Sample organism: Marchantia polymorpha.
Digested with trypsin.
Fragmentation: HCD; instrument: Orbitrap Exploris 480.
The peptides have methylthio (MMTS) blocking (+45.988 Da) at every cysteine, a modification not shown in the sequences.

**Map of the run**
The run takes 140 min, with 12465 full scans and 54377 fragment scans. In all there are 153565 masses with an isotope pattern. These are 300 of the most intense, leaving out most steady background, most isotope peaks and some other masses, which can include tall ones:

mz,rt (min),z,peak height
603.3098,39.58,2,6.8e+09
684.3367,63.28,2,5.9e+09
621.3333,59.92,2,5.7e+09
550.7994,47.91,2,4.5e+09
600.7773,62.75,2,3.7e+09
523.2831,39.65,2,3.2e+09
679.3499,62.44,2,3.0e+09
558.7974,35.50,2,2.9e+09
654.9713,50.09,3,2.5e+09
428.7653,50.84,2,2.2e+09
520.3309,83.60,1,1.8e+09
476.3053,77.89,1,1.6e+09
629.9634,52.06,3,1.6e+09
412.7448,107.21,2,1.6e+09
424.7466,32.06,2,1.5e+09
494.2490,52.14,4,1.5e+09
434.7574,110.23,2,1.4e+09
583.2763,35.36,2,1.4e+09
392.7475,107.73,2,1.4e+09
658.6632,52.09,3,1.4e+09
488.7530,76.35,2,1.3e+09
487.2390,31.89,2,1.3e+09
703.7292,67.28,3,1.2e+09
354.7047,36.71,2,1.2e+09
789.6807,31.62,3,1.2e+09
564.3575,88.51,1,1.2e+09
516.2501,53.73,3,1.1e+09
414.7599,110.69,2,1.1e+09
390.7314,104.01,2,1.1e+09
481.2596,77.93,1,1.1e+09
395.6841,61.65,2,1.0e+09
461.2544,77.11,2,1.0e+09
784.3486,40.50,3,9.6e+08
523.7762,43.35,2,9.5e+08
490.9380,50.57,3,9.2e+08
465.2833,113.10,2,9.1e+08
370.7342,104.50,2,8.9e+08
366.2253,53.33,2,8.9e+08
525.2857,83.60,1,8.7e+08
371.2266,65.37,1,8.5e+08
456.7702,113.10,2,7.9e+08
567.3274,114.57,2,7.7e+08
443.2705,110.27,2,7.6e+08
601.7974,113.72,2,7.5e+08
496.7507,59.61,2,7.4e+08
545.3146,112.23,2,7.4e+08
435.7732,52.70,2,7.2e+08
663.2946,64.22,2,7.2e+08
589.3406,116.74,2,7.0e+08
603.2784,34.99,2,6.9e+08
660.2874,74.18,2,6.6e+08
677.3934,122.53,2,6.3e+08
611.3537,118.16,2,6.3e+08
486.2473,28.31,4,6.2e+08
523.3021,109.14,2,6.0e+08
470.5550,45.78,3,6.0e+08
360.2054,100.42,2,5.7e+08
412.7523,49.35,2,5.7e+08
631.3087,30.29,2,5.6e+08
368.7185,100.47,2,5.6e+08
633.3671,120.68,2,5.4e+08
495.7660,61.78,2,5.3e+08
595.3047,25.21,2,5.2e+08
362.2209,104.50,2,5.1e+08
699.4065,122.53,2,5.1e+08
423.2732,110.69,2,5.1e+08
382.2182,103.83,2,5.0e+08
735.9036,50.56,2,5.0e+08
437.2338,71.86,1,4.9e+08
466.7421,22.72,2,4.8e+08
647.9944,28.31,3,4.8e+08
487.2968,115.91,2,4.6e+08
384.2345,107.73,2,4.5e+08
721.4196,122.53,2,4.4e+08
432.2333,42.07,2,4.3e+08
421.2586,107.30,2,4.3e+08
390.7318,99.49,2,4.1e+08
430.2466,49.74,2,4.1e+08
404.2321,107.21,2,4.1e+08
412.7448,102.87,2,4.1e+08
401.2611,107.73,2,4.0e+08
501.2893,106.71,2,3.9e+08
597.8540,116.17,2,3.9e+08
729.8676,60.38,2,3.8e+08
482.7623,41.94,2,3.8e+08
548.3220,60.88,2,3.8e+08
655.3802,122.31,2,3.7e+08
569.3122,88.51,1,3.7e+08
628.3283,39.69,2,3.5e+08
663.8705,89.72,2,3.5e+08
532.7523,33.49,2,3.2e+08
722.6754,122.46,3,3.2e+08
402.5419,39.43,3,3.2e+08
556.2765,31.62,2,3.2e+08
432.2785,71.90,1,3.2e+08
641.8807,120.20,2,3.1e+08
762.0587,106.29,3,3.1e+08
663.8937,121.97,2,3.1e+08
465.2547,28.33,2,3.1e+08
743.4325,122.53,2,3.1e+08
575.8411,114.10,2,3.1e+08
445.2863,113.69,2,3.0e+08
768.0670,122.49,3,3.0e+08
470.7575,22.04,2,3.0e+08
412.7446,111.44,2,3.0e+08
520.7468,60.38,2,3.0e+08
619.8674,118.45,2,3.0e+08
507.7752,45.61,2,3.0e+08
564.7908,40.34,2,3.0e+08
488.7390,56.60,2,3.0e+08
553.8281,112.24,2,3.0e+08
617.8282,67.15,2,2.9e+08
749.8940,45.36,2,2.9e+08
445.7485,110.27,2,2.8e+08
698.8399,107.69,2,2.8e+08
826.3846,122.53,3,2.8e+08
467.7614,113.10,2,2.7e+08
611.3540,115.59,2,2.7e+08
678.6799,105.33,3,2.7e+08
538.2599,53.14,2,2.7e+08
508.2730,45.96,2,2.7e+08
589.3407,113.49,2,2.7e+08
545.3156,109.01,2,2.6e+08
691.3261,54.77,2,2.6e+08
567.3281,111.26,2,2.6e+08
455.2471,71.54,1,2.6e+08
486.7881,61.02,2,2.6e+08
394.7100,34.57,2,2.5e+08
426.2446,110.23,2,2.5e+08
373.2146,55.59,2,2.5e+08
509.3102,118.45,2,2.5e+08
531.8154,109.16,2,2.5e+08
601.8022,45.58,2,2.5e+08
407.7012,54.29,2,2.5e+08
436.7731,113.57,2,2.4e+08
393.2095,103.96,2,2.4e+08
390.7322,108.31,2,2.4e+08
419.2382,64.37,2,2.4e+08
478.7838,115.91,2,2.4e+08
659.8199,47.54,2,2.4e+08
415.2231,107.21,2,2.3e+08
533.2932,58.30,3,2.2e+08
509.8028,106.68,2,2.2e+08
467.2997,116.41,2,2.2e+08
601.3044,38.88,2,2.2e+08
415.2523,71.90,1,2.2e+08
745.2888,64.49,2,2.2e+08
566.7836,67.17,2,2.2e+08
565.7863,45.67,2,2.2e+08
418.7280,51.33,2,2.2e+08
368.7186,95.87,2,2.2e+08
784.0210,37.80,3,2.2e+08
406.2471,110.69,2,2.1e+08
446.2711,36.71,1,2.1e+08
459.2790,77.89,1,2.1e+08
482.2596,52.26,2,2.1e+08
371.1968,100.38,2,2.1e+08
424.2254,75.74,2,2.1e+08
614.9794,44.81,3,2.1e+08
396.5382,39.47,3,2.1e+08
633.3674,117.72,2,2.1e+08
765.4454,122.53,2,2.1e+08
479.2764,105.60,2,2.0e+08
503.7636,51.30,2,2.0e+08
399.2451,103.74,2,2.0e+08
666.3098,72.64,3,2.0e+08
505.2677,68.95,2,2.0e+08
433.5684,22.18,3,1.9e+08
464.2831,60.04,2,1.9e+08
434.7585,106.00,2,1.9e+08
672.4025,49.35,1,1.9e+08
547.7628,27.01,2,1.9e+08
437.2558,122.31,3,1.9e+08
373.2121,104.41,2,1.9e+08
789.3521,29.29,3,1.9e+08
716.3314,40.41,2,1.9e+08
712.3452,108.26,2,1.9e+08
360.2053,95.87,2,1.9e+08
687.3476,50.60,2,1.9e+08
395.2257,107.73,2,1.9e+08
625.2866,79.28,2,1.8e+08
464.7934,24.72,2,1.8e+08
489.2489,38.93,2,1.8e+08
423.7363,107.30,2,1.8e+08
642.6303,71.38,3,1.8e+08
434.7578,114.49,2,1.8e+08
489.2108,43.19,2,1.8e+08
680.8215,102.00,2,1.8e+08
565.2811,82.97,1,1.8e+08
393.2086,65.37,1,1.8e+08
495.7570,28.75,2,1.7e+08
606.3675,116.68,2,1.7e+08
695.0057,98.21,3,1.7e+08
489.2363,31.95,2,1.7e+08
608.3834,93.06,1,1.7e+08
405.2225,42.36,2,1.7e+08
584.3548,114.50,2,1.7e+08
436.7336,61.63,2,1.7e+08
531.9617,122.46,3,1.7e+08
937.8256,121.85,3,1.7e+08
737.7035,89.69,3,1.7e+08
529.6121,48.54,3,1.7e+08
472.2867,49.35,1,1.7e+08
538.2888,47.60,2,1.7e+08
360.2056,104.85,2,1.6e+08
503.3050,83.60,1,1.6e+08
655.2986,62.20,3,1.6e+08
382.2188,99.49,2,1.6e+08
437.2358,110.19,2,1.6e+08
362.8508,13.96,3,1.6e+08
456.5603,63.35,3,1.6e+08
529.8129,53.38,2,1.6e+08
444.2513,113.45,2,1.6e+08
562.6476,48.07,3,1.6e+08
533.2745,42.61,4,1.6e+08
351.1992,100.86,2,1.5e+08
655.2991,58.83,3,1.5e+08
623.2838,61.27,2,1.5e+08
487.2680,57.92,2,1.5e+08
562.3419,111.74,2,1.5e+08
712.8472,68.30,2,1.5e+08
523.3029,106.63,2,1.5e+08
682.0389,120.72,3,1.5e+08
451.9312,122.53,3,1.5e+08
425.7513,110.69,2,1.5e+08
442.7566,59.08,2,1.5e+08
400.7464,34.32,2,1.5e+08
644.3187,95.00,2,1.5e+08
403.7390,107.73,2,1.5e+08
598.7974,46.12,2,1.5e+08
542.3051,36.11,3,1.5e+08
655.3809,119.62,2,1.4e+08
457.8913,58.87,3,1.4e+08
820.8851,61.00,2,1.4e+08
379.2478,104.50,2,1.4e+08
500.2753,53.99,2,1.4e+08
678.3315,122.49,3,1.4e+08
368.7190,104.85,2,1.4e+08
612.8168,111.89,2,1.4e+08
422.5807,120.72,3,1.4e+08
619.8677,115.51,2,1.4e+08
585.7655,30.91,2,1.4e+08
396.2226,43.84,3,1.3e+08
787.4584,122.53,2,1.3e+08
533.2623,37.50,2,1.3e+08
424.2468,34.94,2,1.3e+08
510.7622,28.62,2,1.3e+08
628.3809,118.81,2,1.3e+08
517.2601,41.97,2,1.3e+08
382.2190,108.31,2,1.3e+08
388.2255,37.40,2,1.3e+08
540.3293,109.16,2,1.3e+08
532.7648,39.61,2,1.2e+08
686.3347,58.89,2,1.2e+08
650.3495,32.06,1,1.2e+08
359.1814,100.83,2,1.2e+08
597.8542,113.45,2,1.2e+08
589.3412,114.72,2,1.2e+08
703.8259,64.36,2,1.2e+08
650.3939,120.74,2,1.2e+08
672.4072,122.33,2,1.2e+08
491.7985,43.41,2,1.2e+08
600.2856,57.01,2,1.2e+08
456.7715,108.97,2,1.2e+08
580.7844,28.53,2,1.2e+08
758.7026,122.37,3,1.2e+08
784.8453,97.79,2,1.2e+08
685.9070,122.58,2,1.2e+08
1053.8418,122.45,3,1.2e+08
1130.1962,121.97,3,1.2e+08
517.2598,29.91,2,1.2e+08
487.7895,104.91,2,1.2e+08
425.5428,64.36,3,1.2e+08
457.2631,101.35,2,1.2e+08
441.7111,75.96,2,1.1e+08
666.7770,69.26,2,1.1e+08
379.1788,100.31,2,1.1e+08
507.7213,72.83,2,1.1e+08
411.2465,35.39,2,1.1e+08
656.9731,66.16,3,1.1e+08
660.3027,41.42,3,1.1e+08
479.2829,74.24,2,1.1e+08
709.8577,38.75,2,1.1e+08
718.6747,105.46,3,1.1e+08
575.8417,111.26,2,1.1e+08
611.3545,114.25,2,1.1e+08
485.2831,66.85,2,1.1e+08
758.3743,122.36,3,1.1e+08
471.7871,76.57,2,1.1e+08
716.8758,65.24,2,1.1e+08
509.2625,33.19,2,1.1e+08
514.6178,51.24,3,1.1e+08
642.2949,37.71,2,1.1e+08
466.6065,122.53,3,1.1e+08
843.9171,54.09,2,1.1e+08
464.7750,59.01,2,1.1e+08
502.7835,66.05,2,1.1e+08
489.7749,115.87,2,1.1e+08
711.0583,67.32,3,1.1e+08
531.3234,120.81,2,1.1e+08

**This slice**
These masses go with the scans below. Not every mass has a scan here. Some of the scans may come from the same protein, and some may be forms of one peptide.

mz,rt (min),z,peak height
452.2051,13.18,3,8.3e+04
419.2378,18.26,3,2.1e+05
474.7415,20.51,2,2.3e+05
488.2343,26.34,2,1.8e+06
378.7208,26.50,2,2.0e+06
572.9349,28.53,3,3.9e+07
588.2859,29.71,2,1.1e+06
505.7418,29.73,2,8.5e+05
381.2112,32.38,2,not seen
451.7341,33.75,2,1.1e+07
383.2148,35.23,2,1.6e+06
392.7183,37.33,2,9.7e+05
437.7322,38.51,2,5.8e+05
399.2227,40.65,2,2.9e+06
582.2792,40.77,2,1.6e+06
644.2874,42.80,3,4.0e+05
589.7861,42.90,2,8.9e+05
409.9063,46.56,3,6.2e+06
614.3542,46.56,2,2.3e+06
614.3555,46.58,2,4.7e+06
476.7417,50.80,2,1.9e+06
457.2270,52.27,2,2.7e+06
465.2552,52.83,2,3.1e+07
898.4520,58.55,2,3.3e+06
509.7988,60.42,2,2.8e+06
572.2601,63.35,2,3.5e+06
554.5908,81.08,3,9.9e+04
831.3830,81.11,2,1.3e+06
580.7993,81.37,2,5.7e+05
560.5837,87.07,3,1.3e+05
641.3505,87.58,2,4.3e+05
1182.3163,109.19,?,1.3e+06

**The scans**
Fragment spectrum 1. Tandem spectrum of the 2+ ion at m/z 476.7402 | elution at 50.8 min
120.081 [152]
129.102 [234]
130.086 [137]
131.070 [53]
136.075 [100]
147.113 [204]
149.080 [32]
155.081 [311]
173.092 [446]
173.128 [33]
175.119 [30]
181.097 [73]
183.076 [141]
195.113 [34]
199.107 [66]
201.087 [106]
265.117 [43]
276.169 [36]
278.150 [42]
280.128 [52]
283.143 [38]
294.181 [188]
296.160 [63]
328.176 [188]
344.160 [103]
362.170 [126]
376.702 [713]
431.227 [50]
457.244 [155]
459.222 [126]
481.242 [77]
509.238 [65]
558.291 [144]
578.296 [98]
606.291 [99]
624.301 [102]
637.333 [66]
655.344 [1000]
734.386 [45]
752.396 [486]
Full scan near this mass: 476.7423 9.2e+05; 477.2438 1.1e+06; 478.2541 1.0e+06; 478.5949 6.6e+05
Matches:
1. EAPPTYFK - near certain
Ions assigned: y1+ (147.113) | y2+ (294.181) | y3+ (457.244) | y4+ (558.291) | y5+ (655.344) | y5++ (328.176) | y6+ (752.396) | y6++ (376.702) | b2+ (201.087) | y1-H2O+ (129.102) | y1-NH3+ (130.086) | y2-H2O+ (276.169) | y5-H2O+ (637.333) | y6-H2O+ (734.386) | b2-H2O+ (183.076) | b3-H2O+ (280.128) | a2+ (173.092) | internal PT-H2O (181.097) | internal PP (195.113) | internal PT (199.107) | internal TY (265.117) | internal PPT-H2O (278.150) | internal PPT (296.160) | internal PTY-H2O (344.160) | internal PTY (362.170) | internal PPTY (459.222) | internal PTYF (509.238) | internal PPTYF (606.291) | immonium F (120.081) | immonium Y (136.075)

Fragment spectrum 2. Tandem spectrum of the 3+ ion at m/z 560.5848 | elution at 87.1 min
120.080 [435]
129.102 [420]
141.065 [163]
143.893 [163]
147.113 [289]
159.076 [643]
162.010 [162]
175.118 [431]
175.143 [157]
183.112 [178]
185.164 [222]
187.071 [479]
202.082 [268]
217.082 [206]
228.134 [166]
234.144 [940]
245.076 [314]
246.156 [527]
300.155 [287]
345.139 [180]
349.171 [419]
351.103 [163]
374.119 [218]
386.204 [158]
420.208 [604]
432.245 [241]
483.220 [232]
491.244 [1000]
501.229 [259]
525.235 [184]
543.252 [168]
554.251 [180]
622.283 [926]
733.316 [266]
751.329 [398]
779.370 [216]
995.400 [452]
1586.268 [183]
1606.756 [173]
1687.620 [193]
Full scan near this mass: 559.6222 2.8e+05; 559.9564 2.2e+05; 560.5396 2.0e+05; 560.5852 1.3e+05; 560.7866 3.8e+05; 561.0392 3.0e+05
Matches:
1. DALNSAIDEEMAADSK - near certain
Ions assigned: y1+ (147.113) | y2+ (234.144) | y3+ (349.171) | y4+ (420.208) | y5+ (491.244) | y6+ (622.283) | y7+ (751.329) | y9+ (995.400) | b2+ (187.071) | b3+ (300.155) | b5+ (501.229) | y1-H2O+ (129.102) | y7-H2O+ (733.316) | b5-H2O+ (483.220) | b6-H2O+ (554.251) | a2+ (159.076) | internal NS (202.082) | internal DE-CO (217.082) | internal LN (228.134) | internal DE (245.076) | internal AADS (345.139) | internal DEE (374.119) | internal ALNS (386.204)

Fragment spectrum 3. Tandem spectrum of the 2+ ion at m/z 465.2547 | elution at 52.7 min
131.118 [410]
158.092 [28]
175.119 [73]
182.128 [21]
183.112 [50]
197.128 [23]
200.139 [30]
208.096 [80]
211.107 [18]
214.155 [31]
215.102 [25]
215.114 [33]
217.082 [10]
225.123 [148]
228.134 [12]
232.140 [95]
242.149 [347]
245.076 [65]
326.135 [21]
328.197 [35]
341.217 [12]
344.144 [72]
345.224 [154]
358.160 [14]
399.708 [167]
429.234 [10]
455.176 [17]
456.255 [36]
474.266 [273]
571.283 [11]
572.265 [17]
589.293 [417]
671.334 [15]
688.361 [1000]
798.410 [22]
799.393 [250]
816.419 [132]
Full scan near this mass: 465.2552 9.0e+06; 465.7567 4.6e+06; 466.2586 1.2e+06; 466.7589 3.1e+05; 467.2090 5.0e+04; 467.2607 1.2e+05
Matches:
1. LQVDEIGR - near certain
Ions assigned: y1+ (175.119) | y2+ (232.140) | y3+ (345.224) | y4+ (474.266) | y5+ (589.293) | y6+ (688.361) | y7+ (816.419) | b2+ (242.149) | b3+ (341.217) | y1-NH3+ (158.092) | y2-NH3+ (215.114) | y3-NH3+ (328.197) | y4-H2O+ (456.255) | y5-H2O+ (571.283) | y5-NH3+ (572.265) | y6-NH3+ (671.334) | y7-H2O+ (798.410) | y7-NH3+ (799.393) | y7-H2O++ (399.708) | b2-NH3+ (225.123) | a2+ (214.155) | internal QV-CO (200.139) | internal VD (215.102) | internal DE-CO (217.082) | internal QV (228.134) | internal DE (245.076) | internal VDE-H2O (326.135) | internal VDE (344.144) | internal DEI (358.160)

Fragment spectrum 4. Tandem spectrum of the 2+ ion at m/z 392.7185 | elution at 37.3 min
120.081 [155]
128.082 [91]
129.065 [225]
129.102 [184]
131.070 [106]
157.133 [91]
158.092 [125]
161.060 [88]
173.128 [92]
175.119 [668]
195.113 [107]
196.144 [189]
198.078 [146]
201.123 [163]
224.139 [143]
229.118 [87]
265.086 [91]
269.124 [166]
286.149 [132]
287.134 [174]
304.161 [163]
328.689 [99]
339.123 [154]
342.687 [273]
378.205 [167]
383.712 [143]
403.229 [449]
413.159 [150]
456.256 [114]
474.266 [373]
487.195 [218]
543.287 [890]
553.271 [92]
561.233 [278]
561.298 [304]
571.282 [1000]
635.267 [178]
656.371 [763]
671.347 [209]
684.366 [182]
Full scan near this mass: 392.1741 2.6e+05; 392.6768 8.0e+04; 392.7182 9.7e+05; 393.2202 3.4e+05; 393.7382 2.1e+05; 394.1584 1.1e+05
Matches:
1. GALS[Dehydrated]AVER - very likely
Ions assigned: y1+ (175.119) | y2+ (304.161) | y3+ (403.229) | y4+ (474.266) | y5+ (543.287) | y6+ (656.371) | y6++ (328.689) | b2+ (129.065) | y1-NH3+ (158.092) | y2-H2O+ (286.149) | y2-NH3+ (287.134) | y4-H2O+ (456.256) | b3-H2O+ (224.139) | precursor-H2O++ (383.712) | internal VE-CO (201.123) | internal VE (229.118)

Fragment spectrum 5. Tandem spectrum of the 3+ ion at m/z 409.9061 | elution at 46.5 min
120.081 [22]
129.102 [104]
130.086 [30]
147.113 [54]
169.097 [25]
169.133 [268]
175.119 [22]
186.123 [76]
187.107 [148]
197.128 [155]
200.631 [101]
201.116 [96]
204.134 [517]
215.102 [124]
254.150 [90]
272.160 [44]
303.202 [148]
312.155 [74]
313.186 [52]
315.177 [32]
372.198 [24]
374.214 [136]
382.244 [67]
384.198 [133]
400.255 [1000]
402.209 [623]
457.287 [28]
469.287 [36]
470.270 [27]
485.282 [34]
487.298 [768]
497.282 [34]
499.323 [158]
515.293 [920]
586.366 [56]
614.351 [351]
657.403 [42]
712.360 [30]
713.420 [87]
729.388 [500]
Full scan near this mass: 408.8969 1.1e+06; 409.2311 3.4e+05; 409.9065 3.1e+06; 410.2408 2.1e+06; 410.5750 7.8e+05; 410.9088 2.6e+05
Matches:
1. RTGSIVDVPVGK - near certain
Ions assigned: y1+ (147.113) | y2+ (204.134) | y3+ (303.202) | y4+ (400.255) | y4++ (200.631) | y5+ (499.323) | y7+ (713.420) | b3+ (315.177) | b4+ (402.209) | b5+ (515.293) | b7+ (729.388) | y1-H2O+ (129.102) | y1-NH3+ (130.086) | y2-H2O+ (186.123) | y2-NH3+ (187.107) | y4-H2O+ (382.244) | b4-H2O+ (384.198) | b5-H2O+ (497.282) | b7-NH3+ (712.360) | a4+ (374.214) | a5+ (487.298) | precursor++ (614.351) | internal VP-CO (169.133) | internal VP (197.128) | internal VD (215.102) | internal PVG (254.150) | internal DVP (312.155)

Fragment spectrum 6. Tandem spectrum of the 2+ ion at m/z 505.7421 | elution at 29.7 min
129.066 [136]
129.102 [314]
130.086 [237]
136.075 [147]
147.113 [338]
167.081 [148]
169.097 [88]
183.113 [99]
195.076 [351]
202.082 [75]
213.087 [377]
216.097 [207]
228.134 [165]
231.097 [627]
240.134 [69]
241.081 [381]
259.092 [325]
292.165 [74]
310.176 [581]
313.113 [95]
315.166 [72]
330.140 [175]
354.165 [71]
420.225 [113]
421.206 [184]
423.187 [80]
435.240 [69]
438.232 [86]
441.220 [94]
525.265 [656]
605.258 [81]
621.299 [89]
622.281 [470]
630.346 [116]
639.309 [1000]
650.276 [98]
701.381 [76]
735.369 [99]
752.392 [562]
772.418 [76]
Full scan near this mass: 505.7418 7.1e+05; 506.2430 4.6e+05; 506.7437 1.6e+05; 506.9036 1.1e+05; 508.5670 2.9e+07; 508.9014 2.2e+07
Matches:
1. EELNSQYK - near certain
Ions assigned: y1+ (147.113) | y2+ (310.176) | y3+ (438.232) | y4+ (525.265) | y5+ (639.309) | y6+ (752.392) | y7++ (441.220) | b2+ (259.092) | y1-H2O+ (129.102) | y1-NH3+ (130.086) | y2-H2O+ (292.165) | y3-H2O+ (420.225) | y3-NH3+ (421.206) | y5-H2O+ (621.299) | y5-NH3+ (622.281) | y6-NH3+ (735.369) | b2-H2O+ (241.081) | b3-H2O+ (354.165) | a2+ (231.097) | internal NS (202.082) | internal SQ (216.097) | internal LN (228.134) | internal LNS (315.166) | internal NSQ (330.140) | immonium Y (136.075)

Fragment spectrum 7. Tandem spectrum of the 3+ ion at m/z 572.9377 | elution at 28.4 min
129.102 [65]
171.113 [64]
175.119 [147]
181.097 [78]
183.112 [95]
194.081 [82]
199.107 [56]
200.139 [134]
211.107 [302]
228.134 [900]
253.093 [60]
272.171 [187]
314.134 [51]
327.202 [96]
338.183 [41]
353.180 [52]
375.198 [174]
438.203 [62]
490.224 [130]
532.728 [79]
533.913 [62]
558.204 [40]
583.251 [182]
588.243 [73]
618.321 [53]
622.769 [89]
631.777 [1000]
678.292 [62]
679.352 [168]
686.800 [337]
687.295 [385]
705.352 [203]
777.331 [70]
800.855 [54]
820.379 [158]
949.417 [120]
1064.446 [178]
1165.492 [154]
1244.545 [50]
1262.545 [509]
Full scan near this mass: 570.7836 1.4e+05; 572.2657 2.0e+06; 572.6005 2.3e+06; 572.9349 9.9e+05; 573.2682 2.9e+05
Matches:
1. VQVQPTDEDSKDAER - near certain
Ions assigned: y1+ (175.119) | y3+ (375.198) | y4+ (490.224) | y5+ (618.321) | y6+ (705.352) | y6++ (353.180) | y7+ (820.379) | y8+ (949.417) | y9+ (1064.446) | y9++ (532.728) | y10+ (1165.492) | y10++ (583.251) | y11+ (1262.545) | y11++ (631.777) | b2+ (228.134) | b3+ (327.202) | y11-H2O+ (1244.545) | y11-H2O++ (622.769) | y12-H2O++ (686.800) | y12-NH3++ (687.295) | y14-NH3++ (800.855) | b2-NH3+ (211.107) | a2+ (200.139) | internal PT-CO (171.113) | internal PT-H2O (181.097) | internal PT (199.107) | internal PTD (314.134) | internal PTDED (558.204)

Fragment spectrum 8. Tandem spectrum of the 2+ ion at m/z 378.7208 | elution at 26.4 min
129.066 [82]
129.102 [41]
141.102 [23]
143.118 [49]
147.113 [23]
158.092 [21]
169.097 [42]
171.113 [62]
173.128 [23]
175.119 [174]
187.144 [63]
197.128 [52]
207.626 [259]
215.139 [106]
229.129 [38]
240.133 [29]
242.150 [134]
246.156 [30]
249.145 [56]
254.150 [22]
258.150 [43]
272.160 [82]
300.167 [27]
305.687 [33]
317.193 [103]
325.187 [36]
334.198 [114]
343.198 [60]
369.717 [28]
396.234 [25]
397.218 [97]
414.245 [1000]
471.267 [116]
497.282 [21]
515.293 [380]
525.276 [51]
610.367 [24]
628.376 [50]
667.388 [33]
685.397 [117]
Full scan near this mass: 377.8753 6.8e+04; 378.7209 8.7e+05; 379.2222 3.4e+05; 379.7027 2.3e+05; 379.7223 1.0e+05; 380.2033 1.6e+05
Matches:
1. AGLTPAAR - near certain
Ions assigned: y1+ (175.119) | y2+ (246.156) | y3+ (317.193) | y4+ (414.245) | y4++ (207.626) | y5+ (515.293) | y5++ (258.150) | y6+ (628.376) | y7+ (685.397) | b2+ (129.066) | b3+ (242.150) | b4+ (343.198) | y1-NH3+ (158.092) | y2-NH3+ (229.129) | y3-NH3+ (300.167) | y4-H2O+ (396.234) | y4-NH3+ (397.218) | y5-H2O+ (497.282) | y5-H2O++ (249.145) | y6-H2O+ (610.367) | y6-H2O++ (305.687) | y7-H2O+ (667.388) | y7-H2O++ (334.198) | b4-H2O+ (325.187) | precursor-H2O++ (369.717) | internal PA-CO (141.102) | internal GL-CO (143.118) | internal PA (169.097) | internal GL (171.113) | internal LT-CO (187.144) | internal LT-H2O (197.128) | internal LT (215.139) | internal PAA (240.133) | internal GLT-H2O (254.150) | internal GLT (272.160)

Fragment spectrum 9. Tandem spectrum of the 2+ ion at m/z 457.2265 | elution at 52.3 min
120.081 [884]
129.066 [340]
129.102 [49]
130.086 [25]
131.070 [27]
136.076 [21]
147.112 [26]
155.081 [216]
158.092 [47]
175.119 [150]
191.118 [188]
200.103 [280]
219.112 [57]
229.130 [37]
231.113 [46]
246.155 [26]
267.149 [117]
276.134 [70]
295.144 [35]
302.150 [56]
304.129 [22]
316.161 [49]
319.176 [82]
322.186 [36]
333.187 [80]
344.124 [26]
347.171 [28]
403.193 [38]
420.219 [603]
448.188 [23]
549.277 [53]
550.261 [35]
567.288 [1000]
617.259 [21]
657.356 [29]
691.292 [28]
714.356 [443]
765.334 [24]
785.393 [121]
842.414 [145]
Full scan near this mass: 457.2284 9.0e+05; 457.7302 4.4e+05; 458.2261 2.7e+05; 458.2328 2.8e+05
Matches:
1. AGAFFSSAR - very likely
Ions assigned: y1+ (175.119) | y2+ (246.155) | y3+ (333.187) | y4+ (420.219) | y5+ (567.288) | y6+ (714.356) | y7+ (785.393) | y8+ (842.414) | b2+ (129.066) | b3+ (200.103) | b4+ (347.171) | y1-NH3+ (158.092) | y2-NH3+ (229.130) | y3-NH3+ (316.161) | y4-NH3+ (403.193) | y5-H2O+ (549.277) | y5-NH3+ (550.261) | a4+ (319.176) | internal AF-CO (191.118) | internal AF (219.112) | internal FF-CO (267.149) | internal GAF (276.134) | internal FF (295.144) | immonium F (120.081)

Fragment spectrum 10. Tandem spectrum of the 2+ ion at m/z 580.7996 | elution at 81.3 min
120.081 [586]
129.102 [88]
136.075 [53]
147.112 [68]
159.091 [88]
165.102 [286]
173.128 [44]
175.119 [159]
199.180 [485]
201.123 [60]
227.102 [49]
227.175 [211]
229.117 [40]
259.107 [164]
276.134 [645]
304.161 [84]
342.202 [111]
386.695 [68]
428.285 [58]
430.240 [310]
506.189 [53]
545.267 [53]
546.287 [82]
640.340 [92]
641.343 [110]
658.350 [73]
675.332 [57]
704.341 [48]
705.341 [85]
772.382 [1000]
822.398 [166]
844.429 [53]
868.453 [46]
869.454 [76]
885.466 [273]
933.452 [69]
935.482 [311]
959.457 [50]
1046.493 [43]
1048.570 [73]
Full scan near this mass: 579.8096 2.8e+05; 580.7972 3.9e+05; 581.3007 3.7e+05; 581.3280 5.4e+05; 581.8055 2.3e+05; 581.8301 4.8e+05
Matches:
1. FQIPEIEER - near certain
Ions assigned: y1+ (175.119) | y2+ (304.161) | y4+ (546.287) | y5+ (675.332) | y6+ (772.382) | y6++ (386.695) | y7+ (885.466) | b2+ (276.134) | b2-NH3+ (259.107) | internal PE (227.102) | immonium F (120.081)

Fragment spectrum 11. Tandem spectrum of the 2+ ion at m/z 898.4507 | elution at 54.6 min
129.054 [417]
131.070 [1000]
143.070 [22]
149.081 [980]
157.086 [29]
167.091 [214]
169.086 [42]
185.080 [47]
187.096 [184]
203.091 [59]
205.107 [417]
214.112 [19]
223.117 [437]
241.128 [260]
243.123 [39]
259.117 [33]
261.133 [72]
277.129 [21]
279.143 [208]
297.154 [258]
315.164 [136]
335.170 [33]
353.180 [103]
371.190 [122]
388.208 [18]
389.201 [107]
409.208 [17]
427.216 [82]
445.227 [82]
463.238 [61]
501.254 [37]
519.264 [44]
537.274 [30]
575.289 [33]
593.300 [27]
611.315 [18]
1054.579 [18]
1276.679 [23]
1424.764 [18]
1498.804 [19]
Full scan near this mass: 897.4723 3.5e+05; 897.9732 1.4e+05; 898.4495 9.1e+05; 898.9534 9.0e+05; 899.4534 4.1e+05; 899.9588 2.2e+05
Matches: none found

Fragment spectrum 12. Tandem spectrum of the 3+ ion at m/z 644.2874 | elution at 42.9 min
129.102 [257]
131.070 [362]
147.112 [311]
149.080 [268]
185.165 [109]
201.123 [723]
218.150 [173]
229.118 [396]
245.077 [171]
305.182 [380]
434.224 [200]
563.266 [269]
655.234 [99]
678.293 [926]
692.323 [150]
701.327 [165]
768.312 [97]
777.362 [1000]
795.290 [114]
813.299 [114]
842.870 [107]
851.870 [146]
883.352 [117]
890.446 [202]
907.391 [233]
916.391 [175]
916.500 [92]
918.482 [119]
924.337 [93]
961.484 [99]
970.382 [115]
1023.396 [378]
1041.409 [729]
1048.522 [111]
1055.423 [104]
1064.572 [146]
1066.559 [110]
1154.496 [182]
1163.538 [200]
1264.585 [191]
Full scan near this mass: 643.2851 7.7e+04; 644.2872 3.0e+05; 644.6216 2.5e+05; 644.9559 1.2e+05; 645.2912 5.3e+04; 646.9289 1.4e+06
Matches:
1. VEDGEHTDSAIVDEESAK - near certain
Ions assigned: y1+ (147.112) | y2+ (218.150) | y3+ (305.182) | y4+ (434.224) | y5+ (563.266) | y6+ (678.293) | y7+ (777.362) | y8+ (890.446) | y9+ (961.484) | y10+ (1048.522) | y11+ (1163.538) | y12+ (1264.585) | y13++ (701.327) | y16++ (851.870) | y17++ (916.391) | b2+ (229.118) | b7+ (768.312) | b9+ (970.382) | b10+ (1041.409) | b11+ (1154.496) | y1-H2O+ (129.102) | y13-H2O++ (692.323) | y16-H2O++ (842.870) | y17-H2O++ (907.391) | b10-H2O+ (1023.396) | a2+ (201.123) | internal ED (245.077)

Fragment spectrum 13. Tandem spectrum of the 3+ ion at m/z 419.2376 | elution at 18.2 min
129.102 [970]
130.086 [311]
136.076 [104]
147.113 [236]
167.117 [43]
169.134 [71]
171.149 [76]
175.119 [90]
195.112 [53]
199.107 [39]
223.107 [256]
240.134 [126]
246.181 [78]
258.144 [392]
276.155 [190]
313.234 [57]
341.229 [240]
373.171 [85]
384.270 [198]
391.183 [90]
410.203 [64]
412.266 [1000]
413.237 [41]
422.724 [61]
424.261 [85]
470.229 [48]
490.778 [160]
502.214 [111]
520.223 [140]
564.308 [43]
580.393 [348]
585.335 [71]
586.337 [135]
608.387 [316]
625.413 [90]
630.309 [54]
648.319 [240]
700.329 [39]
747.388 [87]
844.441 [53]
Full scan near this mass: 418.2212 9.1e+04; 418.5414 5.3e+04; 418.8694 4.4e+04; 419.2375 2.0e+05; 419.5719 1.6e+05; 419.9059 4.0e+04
Matches:
1. RALAPVKEDEK - near certain
Ions assigned: y1+ (147.113) | y2+ (276.155) | y3+ (391.183) | y4+ (520.223) | y5+ (648.319) | y6+ (747.388) | y7+ (844.441) | y7++ (422.724) | b3+ (341.229) | b4+ (412.266) | b6+ (608.387) | b9++ (490.778) | y1-H2O+ (129.102) | y1-NH3+ (130.086) | y2-H2O+ (258.144) | y3-H2O+ (373.171) | y4-H2O+ (502.214) | y5-H2O+ (630.309) | b8-H2O++ (424.261) | a3+ (313.234) | a4+ (384.270) | a6+ (580.393) | precursor-H2O+++ (413.237)

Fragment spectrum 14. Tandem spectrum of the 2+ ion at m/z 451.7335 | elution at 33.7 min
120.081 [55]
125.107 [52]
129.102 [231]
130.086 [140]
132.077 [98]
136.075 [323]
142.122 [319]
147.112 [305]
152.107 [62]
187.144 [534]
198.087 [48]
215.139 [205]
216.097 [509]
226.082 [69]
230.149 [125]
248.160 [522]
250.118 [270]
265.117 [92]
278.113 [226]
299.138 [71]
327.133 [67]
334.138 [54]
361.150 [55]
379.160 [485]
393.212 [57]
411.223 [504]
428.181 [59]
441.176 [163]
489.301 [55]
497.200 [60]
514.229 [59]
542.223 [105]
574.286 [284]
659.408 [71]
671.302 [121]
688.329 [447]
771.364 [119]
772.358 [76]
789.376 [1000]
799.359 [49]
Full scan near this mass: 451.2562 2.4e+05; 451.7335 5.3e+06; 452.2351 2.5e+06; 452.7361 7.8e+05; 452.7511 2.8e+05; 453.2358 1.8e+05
Matches:
1. ITNYYTK - near certain
Ions assigned: y1+ (147.112) | y2+ (248.160) | y3+ (411.223) | y4+ (574.286) | y5+ (688.329) | y6+ (789.376) | b2+ (215.139) | y1-H2O+ (129.102) | y1-NH3+ (130.086) | y2-H2O+ (230.149) | y3-H2O+ (393.212) | y5-NH3+ (671.302) | y6-H2O+ (771.364) | a2+ (187.144) | internal TN-H2O (198.087) | internal TN (216.097) | internal NY-CO (250.118) | internal YT (265.117) | internal NY (278.113) | internal YY-CO (299.138) | internal YY (327.133) | internal TNY-H2O (361.150) | internal TNY (379.160) | internal YYT (428.181) | internal NYY (441.176) | internal TNYY (542.223) | immonium Y (136.075)

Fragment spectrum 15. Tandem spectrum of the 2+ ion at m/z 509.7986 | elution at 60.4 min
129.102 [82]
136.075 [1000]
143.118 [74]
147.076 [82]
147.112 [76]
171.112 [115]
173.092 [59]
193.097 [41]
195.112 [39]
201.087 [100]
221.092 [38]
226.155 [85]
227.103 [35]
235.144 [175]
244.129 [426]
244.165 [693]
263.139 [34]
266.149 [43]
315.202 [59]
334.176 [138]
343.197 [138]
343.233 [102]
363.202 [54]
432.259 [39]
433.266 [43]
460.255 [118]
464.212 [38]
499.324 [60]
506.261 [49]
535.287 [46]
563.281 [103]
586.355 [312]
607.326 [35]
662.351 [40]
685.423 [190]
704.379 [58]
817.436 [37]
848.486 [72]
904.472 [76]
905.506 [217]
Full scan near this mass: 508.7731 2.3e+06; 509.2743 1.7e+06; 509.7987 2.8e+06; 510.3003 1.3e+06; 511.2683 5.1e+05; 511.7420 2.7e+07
Matches:
1. LGYVSGVVPK - near certain
Ions assigned: y1+ (147.112) | y2+ (244.165) | y3+ (343.233) | y5+ (499.324) | y6+ (586.355) | y7+ (685.423) | y8+ (848.486) | y9+ (905.506) | b2+ (171.112) | b3+ (334.176) | y1-H2O+ (129.102) | y2-H2O+ (226.155) | a2+ (143.118) | internal GY-CO (193.097) | internal GY (221.092) | internal YV-CO (235.144) | internal VSG (244.129) | internal YV (263.139) | internal VSGV (343.197) | immonium Y (136.075)

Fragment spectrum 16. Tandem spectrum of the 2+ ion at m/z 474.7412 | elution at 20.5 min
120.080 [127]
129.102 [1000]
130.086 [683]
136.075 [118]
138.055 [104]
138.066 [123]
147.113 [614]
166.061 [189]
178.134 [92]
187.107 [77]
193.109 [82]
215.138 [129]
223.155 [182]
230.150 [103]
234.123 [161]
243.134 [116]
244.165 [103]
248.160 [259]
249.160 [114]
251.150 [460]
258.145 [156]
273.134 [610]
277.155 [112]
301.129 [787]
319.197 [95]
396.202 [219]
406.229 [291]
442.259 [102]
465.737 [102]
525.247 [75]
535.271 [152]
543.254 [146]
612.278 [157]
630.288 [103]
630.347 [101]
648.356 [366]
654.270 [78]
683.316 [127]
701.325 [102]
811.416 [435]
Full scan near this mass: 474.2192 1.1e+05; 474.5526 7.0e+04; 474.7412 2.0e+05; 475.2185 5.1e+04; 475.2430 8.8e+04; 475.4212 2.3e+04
Matches:
1. HYLESATK - near certain
Ions assigned: y1+ (147.113) | y2+ (248.160) | y3+ (319.197) | y4+ (406.229) | y5+ (535.271) | y6+ (648.356) | y7+ (811.416) | b2+ (301.129) | b4+ (543.254) | b5+ (630.288) | b6+ (701.325) | y1-H2O+ (129.102) | y1-NH3+ (130.086) | y2-H2O+ (230.150) | y6-H2O+ (630.347) | b3-H2O+ (396.202) | b4-H2O+ (525.247) | b5-H2O+ (612.278) | b6-H2O+ (683.316) | a2+ (273.134) | precursor-H2O++ (465.737) | internal LE-CO (215.138) | internal LE (243.134) | internal YL-CO (249.160) | internal YL (277.155) | immonium Y (136.075)

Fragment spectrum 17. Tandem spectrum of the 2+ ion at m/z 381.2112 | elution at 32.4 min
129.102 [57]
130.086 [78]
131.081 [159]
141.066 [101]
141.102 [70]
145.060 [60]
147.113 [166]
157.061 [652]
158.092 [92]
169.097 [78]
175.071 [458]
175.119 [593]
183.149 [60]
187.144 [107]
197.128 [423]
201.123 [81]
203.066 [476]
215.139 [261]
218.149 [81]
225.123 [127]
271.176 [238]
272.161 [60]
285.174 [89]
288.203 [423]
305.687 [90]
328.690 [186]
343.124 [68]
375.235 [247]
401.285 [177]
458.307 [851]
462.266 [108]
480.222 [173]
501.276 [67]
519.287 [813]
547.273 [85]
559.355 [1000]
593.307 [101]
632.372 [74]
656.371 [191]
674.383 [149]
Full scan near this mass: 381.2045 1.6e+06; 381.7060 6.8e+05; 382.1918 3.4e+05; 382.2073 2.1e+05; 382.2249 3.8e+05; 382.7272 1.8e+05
Matches:
1. SDTGIIR - near certain
Ions assigned: y1+ (175.119) | y2+ (288.203) | y3+ (401.285) | y4+ (458.307) | y5+ (559.355) | y6+ (674.383) | b2+ (203.066) | y1-NH3+ (158.092) | y2-NH3+ (271.176) | y6-H2O+ (656.371) | y6-H2O++ (328.690) | b4-H2O+ (343.124) | a2+ (175.071) | internal TGI (272.161)

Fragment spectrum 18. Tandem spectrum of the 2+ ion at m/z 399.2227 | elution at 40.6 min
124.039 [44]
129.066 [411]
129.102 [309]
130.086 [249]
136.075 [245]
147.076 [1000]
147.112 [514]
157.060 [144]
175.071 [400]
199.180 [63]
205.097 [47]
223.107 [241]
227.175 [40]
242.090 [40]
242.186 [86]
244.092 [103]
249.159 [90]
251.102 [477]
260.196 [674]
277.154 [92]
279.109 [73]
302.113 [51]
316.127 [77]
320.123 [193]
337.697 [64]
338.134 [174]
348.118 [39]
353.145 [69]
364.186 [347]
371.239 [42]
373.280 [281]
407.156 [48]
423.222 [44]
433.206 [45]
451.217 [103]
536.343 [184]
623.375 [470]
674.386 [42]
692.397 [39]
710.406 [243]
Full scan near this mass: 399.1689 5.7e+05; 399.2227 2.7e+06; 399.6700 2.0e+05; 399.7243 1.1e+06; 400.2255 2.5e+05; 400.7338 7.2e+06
Matches:
1. SSSYILK - near certain
Ions assigned: y1+ (147.112) | y2+ (260.196) | y3+ (373.280) | y4+ (536.343) | y5+ (623.375) | y6+ (710.406) | b2+ (175.071) | y1-H2O+ (129.102) | y1-NH3+ (130.086) | y2-H2O+ (242.186) | y6-H2O+ (692.397) | b2-H2O+ (157.060) | b3-H2O+ (244.092) | b4-H2O+ (407.156) | a2+ (147.076) | internal IL-CO (199.180) | internal SY-CO (223.107) | internal IL (227.175) | internal YI-CO (249.159) | internal SY (251.102) | internal YI (277.154) | internal SSY-H2O (320.123) | internal SSY (338.134) | internal SYI (364.186) | internal SSYI (451.217) | immonium Y (136.075)

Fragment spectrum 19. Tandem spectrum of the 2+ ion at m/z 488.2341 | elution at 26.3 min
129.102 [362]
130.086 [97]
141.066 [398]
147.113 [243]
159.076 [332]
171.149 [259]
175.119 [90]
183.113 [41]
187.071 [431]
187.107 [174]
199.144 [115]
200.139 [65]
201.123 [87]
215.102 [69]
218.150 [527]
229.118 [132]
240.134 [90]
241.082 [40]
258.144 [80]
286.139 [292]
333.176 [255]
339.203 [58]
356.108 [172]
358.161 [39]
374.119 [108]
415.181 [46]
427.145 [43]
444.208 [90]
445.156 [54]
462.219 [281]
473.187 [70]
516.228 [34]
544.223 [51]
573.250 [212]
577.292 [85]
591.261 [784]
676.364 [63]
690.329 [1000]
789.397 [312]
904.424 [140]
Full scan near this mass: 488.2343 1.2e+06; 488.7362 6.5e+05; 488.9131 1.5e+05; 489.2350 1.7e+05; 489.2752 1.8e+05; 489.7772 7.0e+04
Matches:
1. ADVVEEDAK - near certain
Ions assigned: y1+ (147.113) | y2+ (218.150) | y3+ (333.176) | y4+ (462.219) | y5+ (591.261) | y6+ (690.329) | y7+ (789.397) | y8+ (904.424) | b2+ (187.071) | b3+ (286.139) | y1-H2O+ (129.102) | y1-NH3+ (130.086) | y2-H2O+ (200.139) | y2-NH3+ (201.123) | y4-H2O+ (444.208) | y5-H2O+ (573.250) | a2+ (159.076) | a3+ (258.144) | internal VV-CO (171.149) | internal DV-CO (187.107) | internal VV (199.144) | internal DV (215.102) | internal VE (229.118) | internal EED-H2O (356.108) | internal VEE (358.161) | internal EED (374.119) | internal EEDA (445.156) | internal VEED (473.187)

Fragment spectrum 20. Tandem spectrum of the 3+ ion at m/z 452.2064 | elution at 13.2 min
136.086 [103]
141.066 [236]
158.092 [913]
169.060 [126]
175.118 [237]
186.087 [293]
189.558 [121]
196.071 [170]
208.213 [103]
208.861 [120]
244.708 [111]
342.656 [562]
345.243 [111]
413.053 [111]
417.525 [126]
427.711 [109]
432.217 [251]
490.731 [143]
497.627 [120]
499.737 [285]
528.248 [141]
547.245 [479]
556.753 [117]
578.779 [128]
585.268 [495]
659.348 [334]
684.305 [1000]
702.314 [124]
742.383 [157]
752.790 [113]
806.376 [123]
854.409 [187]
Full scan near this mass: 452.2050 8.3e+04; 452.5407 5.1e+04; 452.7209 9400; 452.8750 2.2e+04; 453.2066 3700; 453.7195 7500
Matches:
1. NAGGGGSGIHDQER - near certain
Ions assigned: y1+ (175.118) | y3+ (432.217) | y4+ (547.245) | y5+ (684.305) | y5++ (342.656) | y7+ (854.409) | y7++ (427.711) | y9++ (499.737) | y10++ (528.248) | y11++ (556.753) | y12++ (585.268) | b2+ (186.087) | y9-H2O++ (490.731) | b2-NH3+ (169.060) | a2+ (158.092)

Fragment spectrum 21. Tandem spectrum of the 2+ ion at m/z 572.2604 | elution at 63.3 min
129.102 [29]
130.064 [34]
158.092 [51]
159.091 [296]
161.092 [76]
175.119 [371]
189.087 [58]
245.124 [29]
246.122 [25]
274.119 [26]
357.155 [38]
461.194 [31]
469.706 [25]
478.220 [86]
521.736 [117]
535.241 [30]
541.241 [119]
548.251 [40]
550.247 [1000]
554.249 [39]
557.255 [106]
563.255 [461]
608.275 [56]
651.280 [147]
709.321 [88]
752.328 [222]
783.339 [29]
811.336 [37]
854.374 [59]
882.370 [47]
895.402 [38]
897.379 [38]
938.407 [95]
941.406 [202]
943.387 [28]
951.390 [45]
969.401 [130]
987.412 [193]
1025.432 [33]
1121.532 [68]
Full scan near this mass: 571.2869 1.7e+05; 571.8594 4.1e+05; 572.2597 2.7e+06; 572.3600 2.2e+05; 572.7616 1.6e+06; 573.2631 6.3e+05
Matches: unassigned

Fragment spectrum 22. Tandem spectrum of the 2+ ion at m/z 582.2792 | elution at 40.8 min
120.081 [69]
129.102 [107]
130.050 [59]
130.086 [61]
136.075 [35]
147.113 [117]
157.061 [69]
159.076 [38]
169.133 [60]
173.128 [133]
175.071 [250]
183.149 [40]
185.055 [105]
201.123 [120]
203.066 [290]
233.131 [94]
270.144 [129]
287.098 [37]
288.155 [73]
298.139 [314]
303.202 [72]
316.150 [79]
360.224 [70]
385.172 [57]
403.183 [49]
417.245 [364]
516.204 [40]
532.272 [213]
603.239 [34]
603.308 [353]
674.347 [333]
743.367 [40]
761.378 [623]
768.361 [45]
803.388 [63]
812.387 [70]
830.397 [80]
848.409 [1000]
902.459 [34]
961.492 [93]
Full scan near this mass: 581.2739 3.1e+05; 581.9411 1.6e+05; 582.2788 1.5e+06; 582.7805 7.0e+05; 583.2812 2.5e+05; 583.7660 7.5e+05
Matches:
1. DSLSSAADGGGVK - near certain
Ions assigned: y1+ (147.113) | y3+ (303.202) | y4+ (360.224) | y5+ (417.245) | y6+ (532.272) | y7+ (603.308) | y8+ (674.347) | y9+ (761.378) | y10+ (848.409) | y11+ (961.492) | b2+ (203.066) | b3+ (316.150) | b4+ (403.183) | y1-H2O+ (129.102) | y1-NH3+ (130.086) | y9-H2O+ (743.367) | y10-H2O+ (830.397) | b2-H2O+ (185.055) | b3-H2O+ (298.139) | b4-H2O+ (385.172) | a2+ (175.071) | a3+ (288.155) | internal SA (159.076) | internal SL-CO (173.128) | internal SL (201.123) | internal DGGG (287.098)

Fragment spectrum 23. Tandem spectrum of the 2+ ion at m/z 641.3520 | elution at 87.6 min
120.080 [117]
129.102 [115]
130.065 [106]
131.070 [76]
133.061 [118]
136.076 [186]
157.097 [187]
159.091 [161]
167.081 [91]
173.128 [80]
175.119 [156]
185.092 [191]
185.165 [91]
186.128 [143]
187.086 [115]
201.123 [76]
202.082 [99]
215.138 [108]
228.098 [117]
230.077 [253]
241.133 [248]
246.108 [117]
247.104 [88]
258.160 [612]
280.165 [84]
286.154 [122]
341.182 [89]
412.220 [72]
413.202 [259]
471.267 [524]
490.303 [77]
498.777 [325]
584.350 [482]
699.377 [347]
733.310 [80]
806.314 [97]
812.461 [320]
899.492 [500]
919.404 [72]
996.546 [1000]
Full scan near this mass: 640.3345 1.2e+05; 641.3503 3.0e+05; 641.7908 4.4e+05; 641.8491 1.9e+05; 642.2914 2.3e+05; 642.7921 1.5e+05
Matches:
1. WVPSLDIPAQR - near certain
Ions assigned: y1+ (175.119) | y4+ (471.267) | y5+ (584.350) | y6+ (699.377) | y7+ (812.461) | y8+ (899.492) | y9+ (996.546) | y9++ (498.777) | b2+ (286.154) | a2+ (258.160) | internal PS-CO (157.097) | internal PS-H2O (167.081) | internal SL-CO (173.128) | internal PS (185.092) | internal SL (201.123) | internal PSLD (413.202) | immonium W (159.091)

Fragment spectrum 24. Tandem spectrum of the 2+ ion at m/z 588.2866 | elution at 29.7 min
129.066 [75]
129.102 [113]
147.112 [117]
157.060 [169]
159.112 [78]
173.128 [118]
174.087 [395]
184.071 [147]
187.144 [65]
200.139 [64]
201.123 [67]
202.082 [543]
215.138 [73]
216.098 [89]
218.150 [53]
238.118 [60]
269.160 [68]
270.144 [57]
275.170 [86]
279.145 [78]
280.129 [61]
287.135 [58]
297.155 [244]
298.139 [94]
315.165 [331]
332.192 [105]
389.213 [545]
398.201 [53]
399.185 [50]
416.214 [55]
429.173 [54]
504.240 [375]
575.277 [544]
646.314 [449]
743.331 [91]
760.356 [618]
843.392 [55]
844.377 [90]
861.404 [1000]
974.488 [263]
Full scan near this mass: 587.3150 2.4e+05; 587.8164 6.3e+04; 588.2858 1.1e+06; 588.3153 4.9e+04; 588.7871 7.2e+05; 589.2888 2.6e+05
Matches:
1. NSLTNAADGGGAK - near certain
Ions assigned: y1+ (147.112) | y2+ (218.150) | y3+ (275.170) | y4+ (332.192) | y5+ (389.213) | y6+ (504.240) | y7+ (575.277) | y8+ (646.314) | y9+ (760.356) | y10+ (861.404) | y11+ (974.488) | b2+ (202.082) | b3+ (315.165) | b4+ (416.214) | b9+ (844.377) | y1-H2O+ (129.102) | y2-H2O+ (200.139) | y2-NH3+ (201.123) | y9-NH3+ (743.331) | y10-H2O+ (843.392) | b2-H2O+ (184.071) | b3-H2O+ (297.155) | b3-NH3+ (298.139) | b4-H2O+ (398.201) | b4-NH3+ (399.185) | a2+ (174.087) | internal GA (129.066) | internal LT-CO (187.144) | internal LT (215.138) | internal TN (216.098) | internal TNA (287.135)

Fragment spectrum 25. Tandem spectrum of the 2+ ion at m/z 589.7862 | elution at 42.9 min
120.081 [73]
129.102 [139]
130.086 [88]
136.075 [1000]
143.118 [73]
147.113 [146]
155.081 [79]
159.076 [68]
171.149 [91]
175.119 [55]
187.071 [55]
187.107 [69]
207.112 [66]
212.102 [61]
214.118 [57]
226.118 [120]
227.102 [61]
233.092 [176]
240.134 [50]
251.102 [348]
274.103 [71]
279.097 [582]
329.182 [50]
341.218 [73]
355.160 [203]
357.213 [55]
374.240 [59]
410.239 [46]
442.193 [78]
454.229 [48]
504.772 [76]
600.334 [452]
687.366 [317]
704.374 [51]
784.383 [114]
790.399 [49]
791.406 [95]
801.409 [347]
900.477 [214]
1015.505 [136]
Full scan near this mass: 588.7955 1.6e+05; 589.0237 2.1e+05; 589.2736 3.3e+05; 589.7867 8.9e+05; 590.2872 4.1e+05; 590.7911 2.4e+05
Matches:
1. YDVNSPEQVK - near certain
Ions assigned: y1+ (147.113) | y3+ (374.240) | y5+ (600.334) | y6+ (687.366) | y7+ (801.409) | y8+ (900.477) | y9+ (1015.505) | b2+ (279.097) | y1-H2O+ (129.102) | y1-NH3+ (130.086) | y3-NH3+ (357.213) | y7-NH3+ (784.383) | a2+ (251.102) | internal VN (214.118) | internal PE (227.102) | internal PEQ (355.160) | internal SPEQ (442.193) | internal PEQV (454.229) | immonium Y (136.075)

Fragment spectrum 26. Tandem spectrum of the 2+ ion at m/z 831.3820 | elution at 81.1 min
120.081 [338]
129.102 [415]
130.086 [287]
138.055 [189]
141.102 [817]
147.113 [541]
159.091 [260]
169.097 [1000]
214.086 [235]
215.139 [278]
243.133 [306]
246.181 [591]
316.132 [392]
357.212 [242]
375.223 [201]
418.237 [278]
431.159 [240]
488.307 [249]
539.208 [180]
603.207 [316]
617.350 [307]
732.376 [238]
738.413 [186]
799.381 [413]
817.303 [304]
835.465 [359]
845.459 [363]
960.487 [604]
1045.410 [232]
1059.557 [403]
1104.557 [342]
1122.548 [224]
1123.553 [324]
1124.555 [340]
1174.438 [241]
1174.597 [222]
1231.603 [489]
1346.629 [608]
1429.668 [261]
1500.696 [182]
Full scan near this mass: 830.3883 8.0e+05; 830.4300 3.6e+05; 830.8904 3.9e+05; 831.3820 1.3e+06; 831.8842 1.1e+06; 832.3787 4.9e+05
Matches:
1. PAM[Oxidation]DGDVDLDELEVK - near certain
Ions assigned: y1+ (147.113) | y2+ (246.181) | y3+ (375.223) | y4+ (488.307) | y5+ (617.350) | y6+ (732.376) | y7+ (845.459) | y8+ (960.487) | y9+ (1059.557) | y11+ (1231.603) | y12+ (1346.629) | b2+ (169.097) | b3+ (316.132) | b4+ (431.159) | b6+ (603.207) | b8+ (817.303) | b10+ (1045.410) | y1-H2O+ (129.102) | y1-NH3+ (130.086) | y3-H2O+ (357.212) | y13-CH4SO+ (1429.668) | y14-CH4SO+ (1500.696) | b6-CH4SO+ (539.208) | a2+ (141.102) | precursor-CH4SO++ (799.381) | internal EL-CO (215.139) | internal EL (243.133)

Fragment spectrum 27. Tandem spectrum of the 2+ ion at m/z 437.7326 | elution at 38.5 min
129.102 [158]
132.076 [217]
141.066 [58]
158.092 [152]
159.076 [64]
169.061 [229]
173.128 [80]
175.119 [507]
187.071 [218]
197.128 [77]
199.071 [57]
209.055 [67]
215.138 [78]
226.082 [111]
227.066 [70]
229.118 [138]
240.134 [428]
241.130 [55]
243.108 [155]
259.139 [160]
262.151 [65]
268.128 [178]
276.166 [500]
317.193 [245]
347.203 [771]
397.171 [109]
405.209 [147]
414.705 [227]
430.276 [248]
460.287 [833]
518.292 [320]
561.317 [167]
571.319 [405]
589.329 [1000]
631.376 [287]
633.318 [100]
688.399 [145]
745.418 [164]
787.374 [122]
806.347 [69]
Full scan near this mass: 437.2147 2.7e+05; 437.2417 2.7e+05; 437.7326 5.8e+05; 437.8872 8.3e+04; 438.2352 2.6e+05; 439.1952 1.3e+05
Matches:
1. EGVELATR - near certain
Ions assigned: y1+ (175.119) | y2+ (276.166) | y3+ (347.203) | y4+ (460.287) | y5+ (589.329) | y6+ (688.399) | y7+ (745.418) | b2+ (187.071) | y1-NH3+ (158.092) | y2-NH3+ (259.139) | y5-H2O+ (571.319) | b2-H2O+ (169.061) | b3-H2O+ (268.128) | b4-H2O+ (397.171) | a2+ (159.076) | internal VE (229.118)

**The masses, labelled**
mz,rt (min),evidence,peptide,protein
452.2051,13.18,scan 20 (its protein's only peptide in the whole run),NAGGGGSGIHDQER,Uncharacterized protein (A0A176WSL7) (rests on one peptide)
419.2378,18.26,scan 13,RALAPVKEDEK,Protein LTV1 homolog (A0A176WH87)
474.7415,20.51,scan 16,HYLESATK,Uncharacterized protein (A0A176VTR3)
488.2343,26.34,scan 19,ADVVEEDAK,RING-type domain-containing protein (A0AAF6B4E7)
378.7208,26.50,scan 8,AGLTPAAR,V-type proton ATPase subunit a (A0A176WJ14)
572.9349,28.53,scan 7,VQVQPTDEDSKDAER,Protein LTV1 homolog (A0A176WH87)
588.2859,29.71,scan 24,NSLTNAADGGGAK,Myb-like domain-containing protein (A0A176W286)
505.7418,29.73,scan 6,EELNSQYK,Beta-adaptin-like protein (A0A176WKW5)
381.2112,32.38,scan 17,SDTGIIR,Protein LTV1 homolog (A0A176WH87)
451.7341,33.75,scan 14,ITNYYTK,ATPA
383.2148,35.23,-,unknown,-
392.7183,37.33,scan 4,GALS[Dehydrated]AVER,ATPA
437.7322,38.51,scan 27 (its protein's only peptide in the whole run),EGVELATR,Uncharacterized protein (A0A176VHA2) (rests on one peptide)
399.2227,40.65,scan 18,SSSYILK,RING-type domain-containing protein (A0AAF6B4E7)
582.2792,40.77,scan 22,DSLSSAADGGGVK,Myb-like domain-containing protein (A0A176W286)
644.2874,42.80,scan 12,VEDGEHTDSAIVDEESAK,RING-type domain-containing protein (A0AAF6B4E7)
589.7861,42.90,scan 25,YDVNSPEQVK,Dienelactone hydrolase domain-containing protein (A0A176WIF6)
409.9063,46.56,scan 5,RTGSIVDVPVGK,ATPA
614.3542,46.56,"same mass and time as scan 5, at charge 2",RTGSIVDVPVGK,ATPA
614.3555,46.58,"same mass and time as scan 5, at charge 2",RTGSIVDVPVGK,ATPA
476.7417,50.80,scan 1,EAPPTYFK,V-type proton ATPase subunit a (A0A176WJ14)
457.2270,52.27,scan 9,AGAFFSSAR,V-type proton ATPase subunit a (A0A176WJ14)
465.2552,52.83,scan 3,LQVDEIGR,ATPA
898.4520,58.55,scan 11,unknown,-
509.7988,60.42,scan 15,LGYVSGVVPK,V-type proton ATPase subunit a (A0A176WJ14)
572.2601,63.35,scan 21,unknown,-
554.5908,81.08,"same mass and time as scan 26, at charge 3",PAM[Oxidation]DGDVDLDELEVK,V-type proton ATPase subunit a (A0A176WJ14)
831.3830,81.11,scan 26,PAM[Oxidation]DGDVDLDELEVK,V-type proton ATPase subunit a (A0A176WJ14)
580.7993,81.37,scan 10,FQIPEIEER,Myb-like domain-containing protein (A0A176W286)
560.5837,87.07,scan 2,DALNSAIDEEMAADSK,Pyruvate dehydrogenase E1 component subunit beta (A0A176WNQ3)
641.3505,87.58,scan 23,WVPSLDIPAQR,RING-type domain-containing protein (A0AAF6B4E7)
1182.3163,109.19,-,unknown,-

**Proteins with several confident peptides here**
- Scans 1, 8, 9, 15 and 26: 5 peptides of V-type proton ATPase subunit a (AXG93_1971s1020, A0A176WJ14). These scans cover residues 77-99, 134-142, 183-192 and 374-381 of its 815 residues.
- Scans 3, 4, 5 and 14: 4 peptides of ATP synthase subunit alpha, mitochondrial (ATPA, P26854). These scans cover residues 17-31, 91-102 and 120-127 of its 513 residues.
- Scans 7, 13 and 17: 3 peptides of Protein LTV1 homolog (AXG93_1865s1110, A0A176WH87). These scans cover residues 179-193, 471-477 and 492-502 of its 576 residues.
- Scans 10, 22 and 24: 3 peptides of Myb-like domain-containing protein (AXG93_4009s1140, A0A176W286). These scans cover residues 98-110, 147-159 and 192-200 of its 559 residues.
- Scans 12, 18, 19 and 23: 4 peptides of RING-type domain-containing protein (Mp_3g24630, A0AAF6B4E7). These scans cover residues 615-634, 691-697 and 925-942 of its 1014 residues.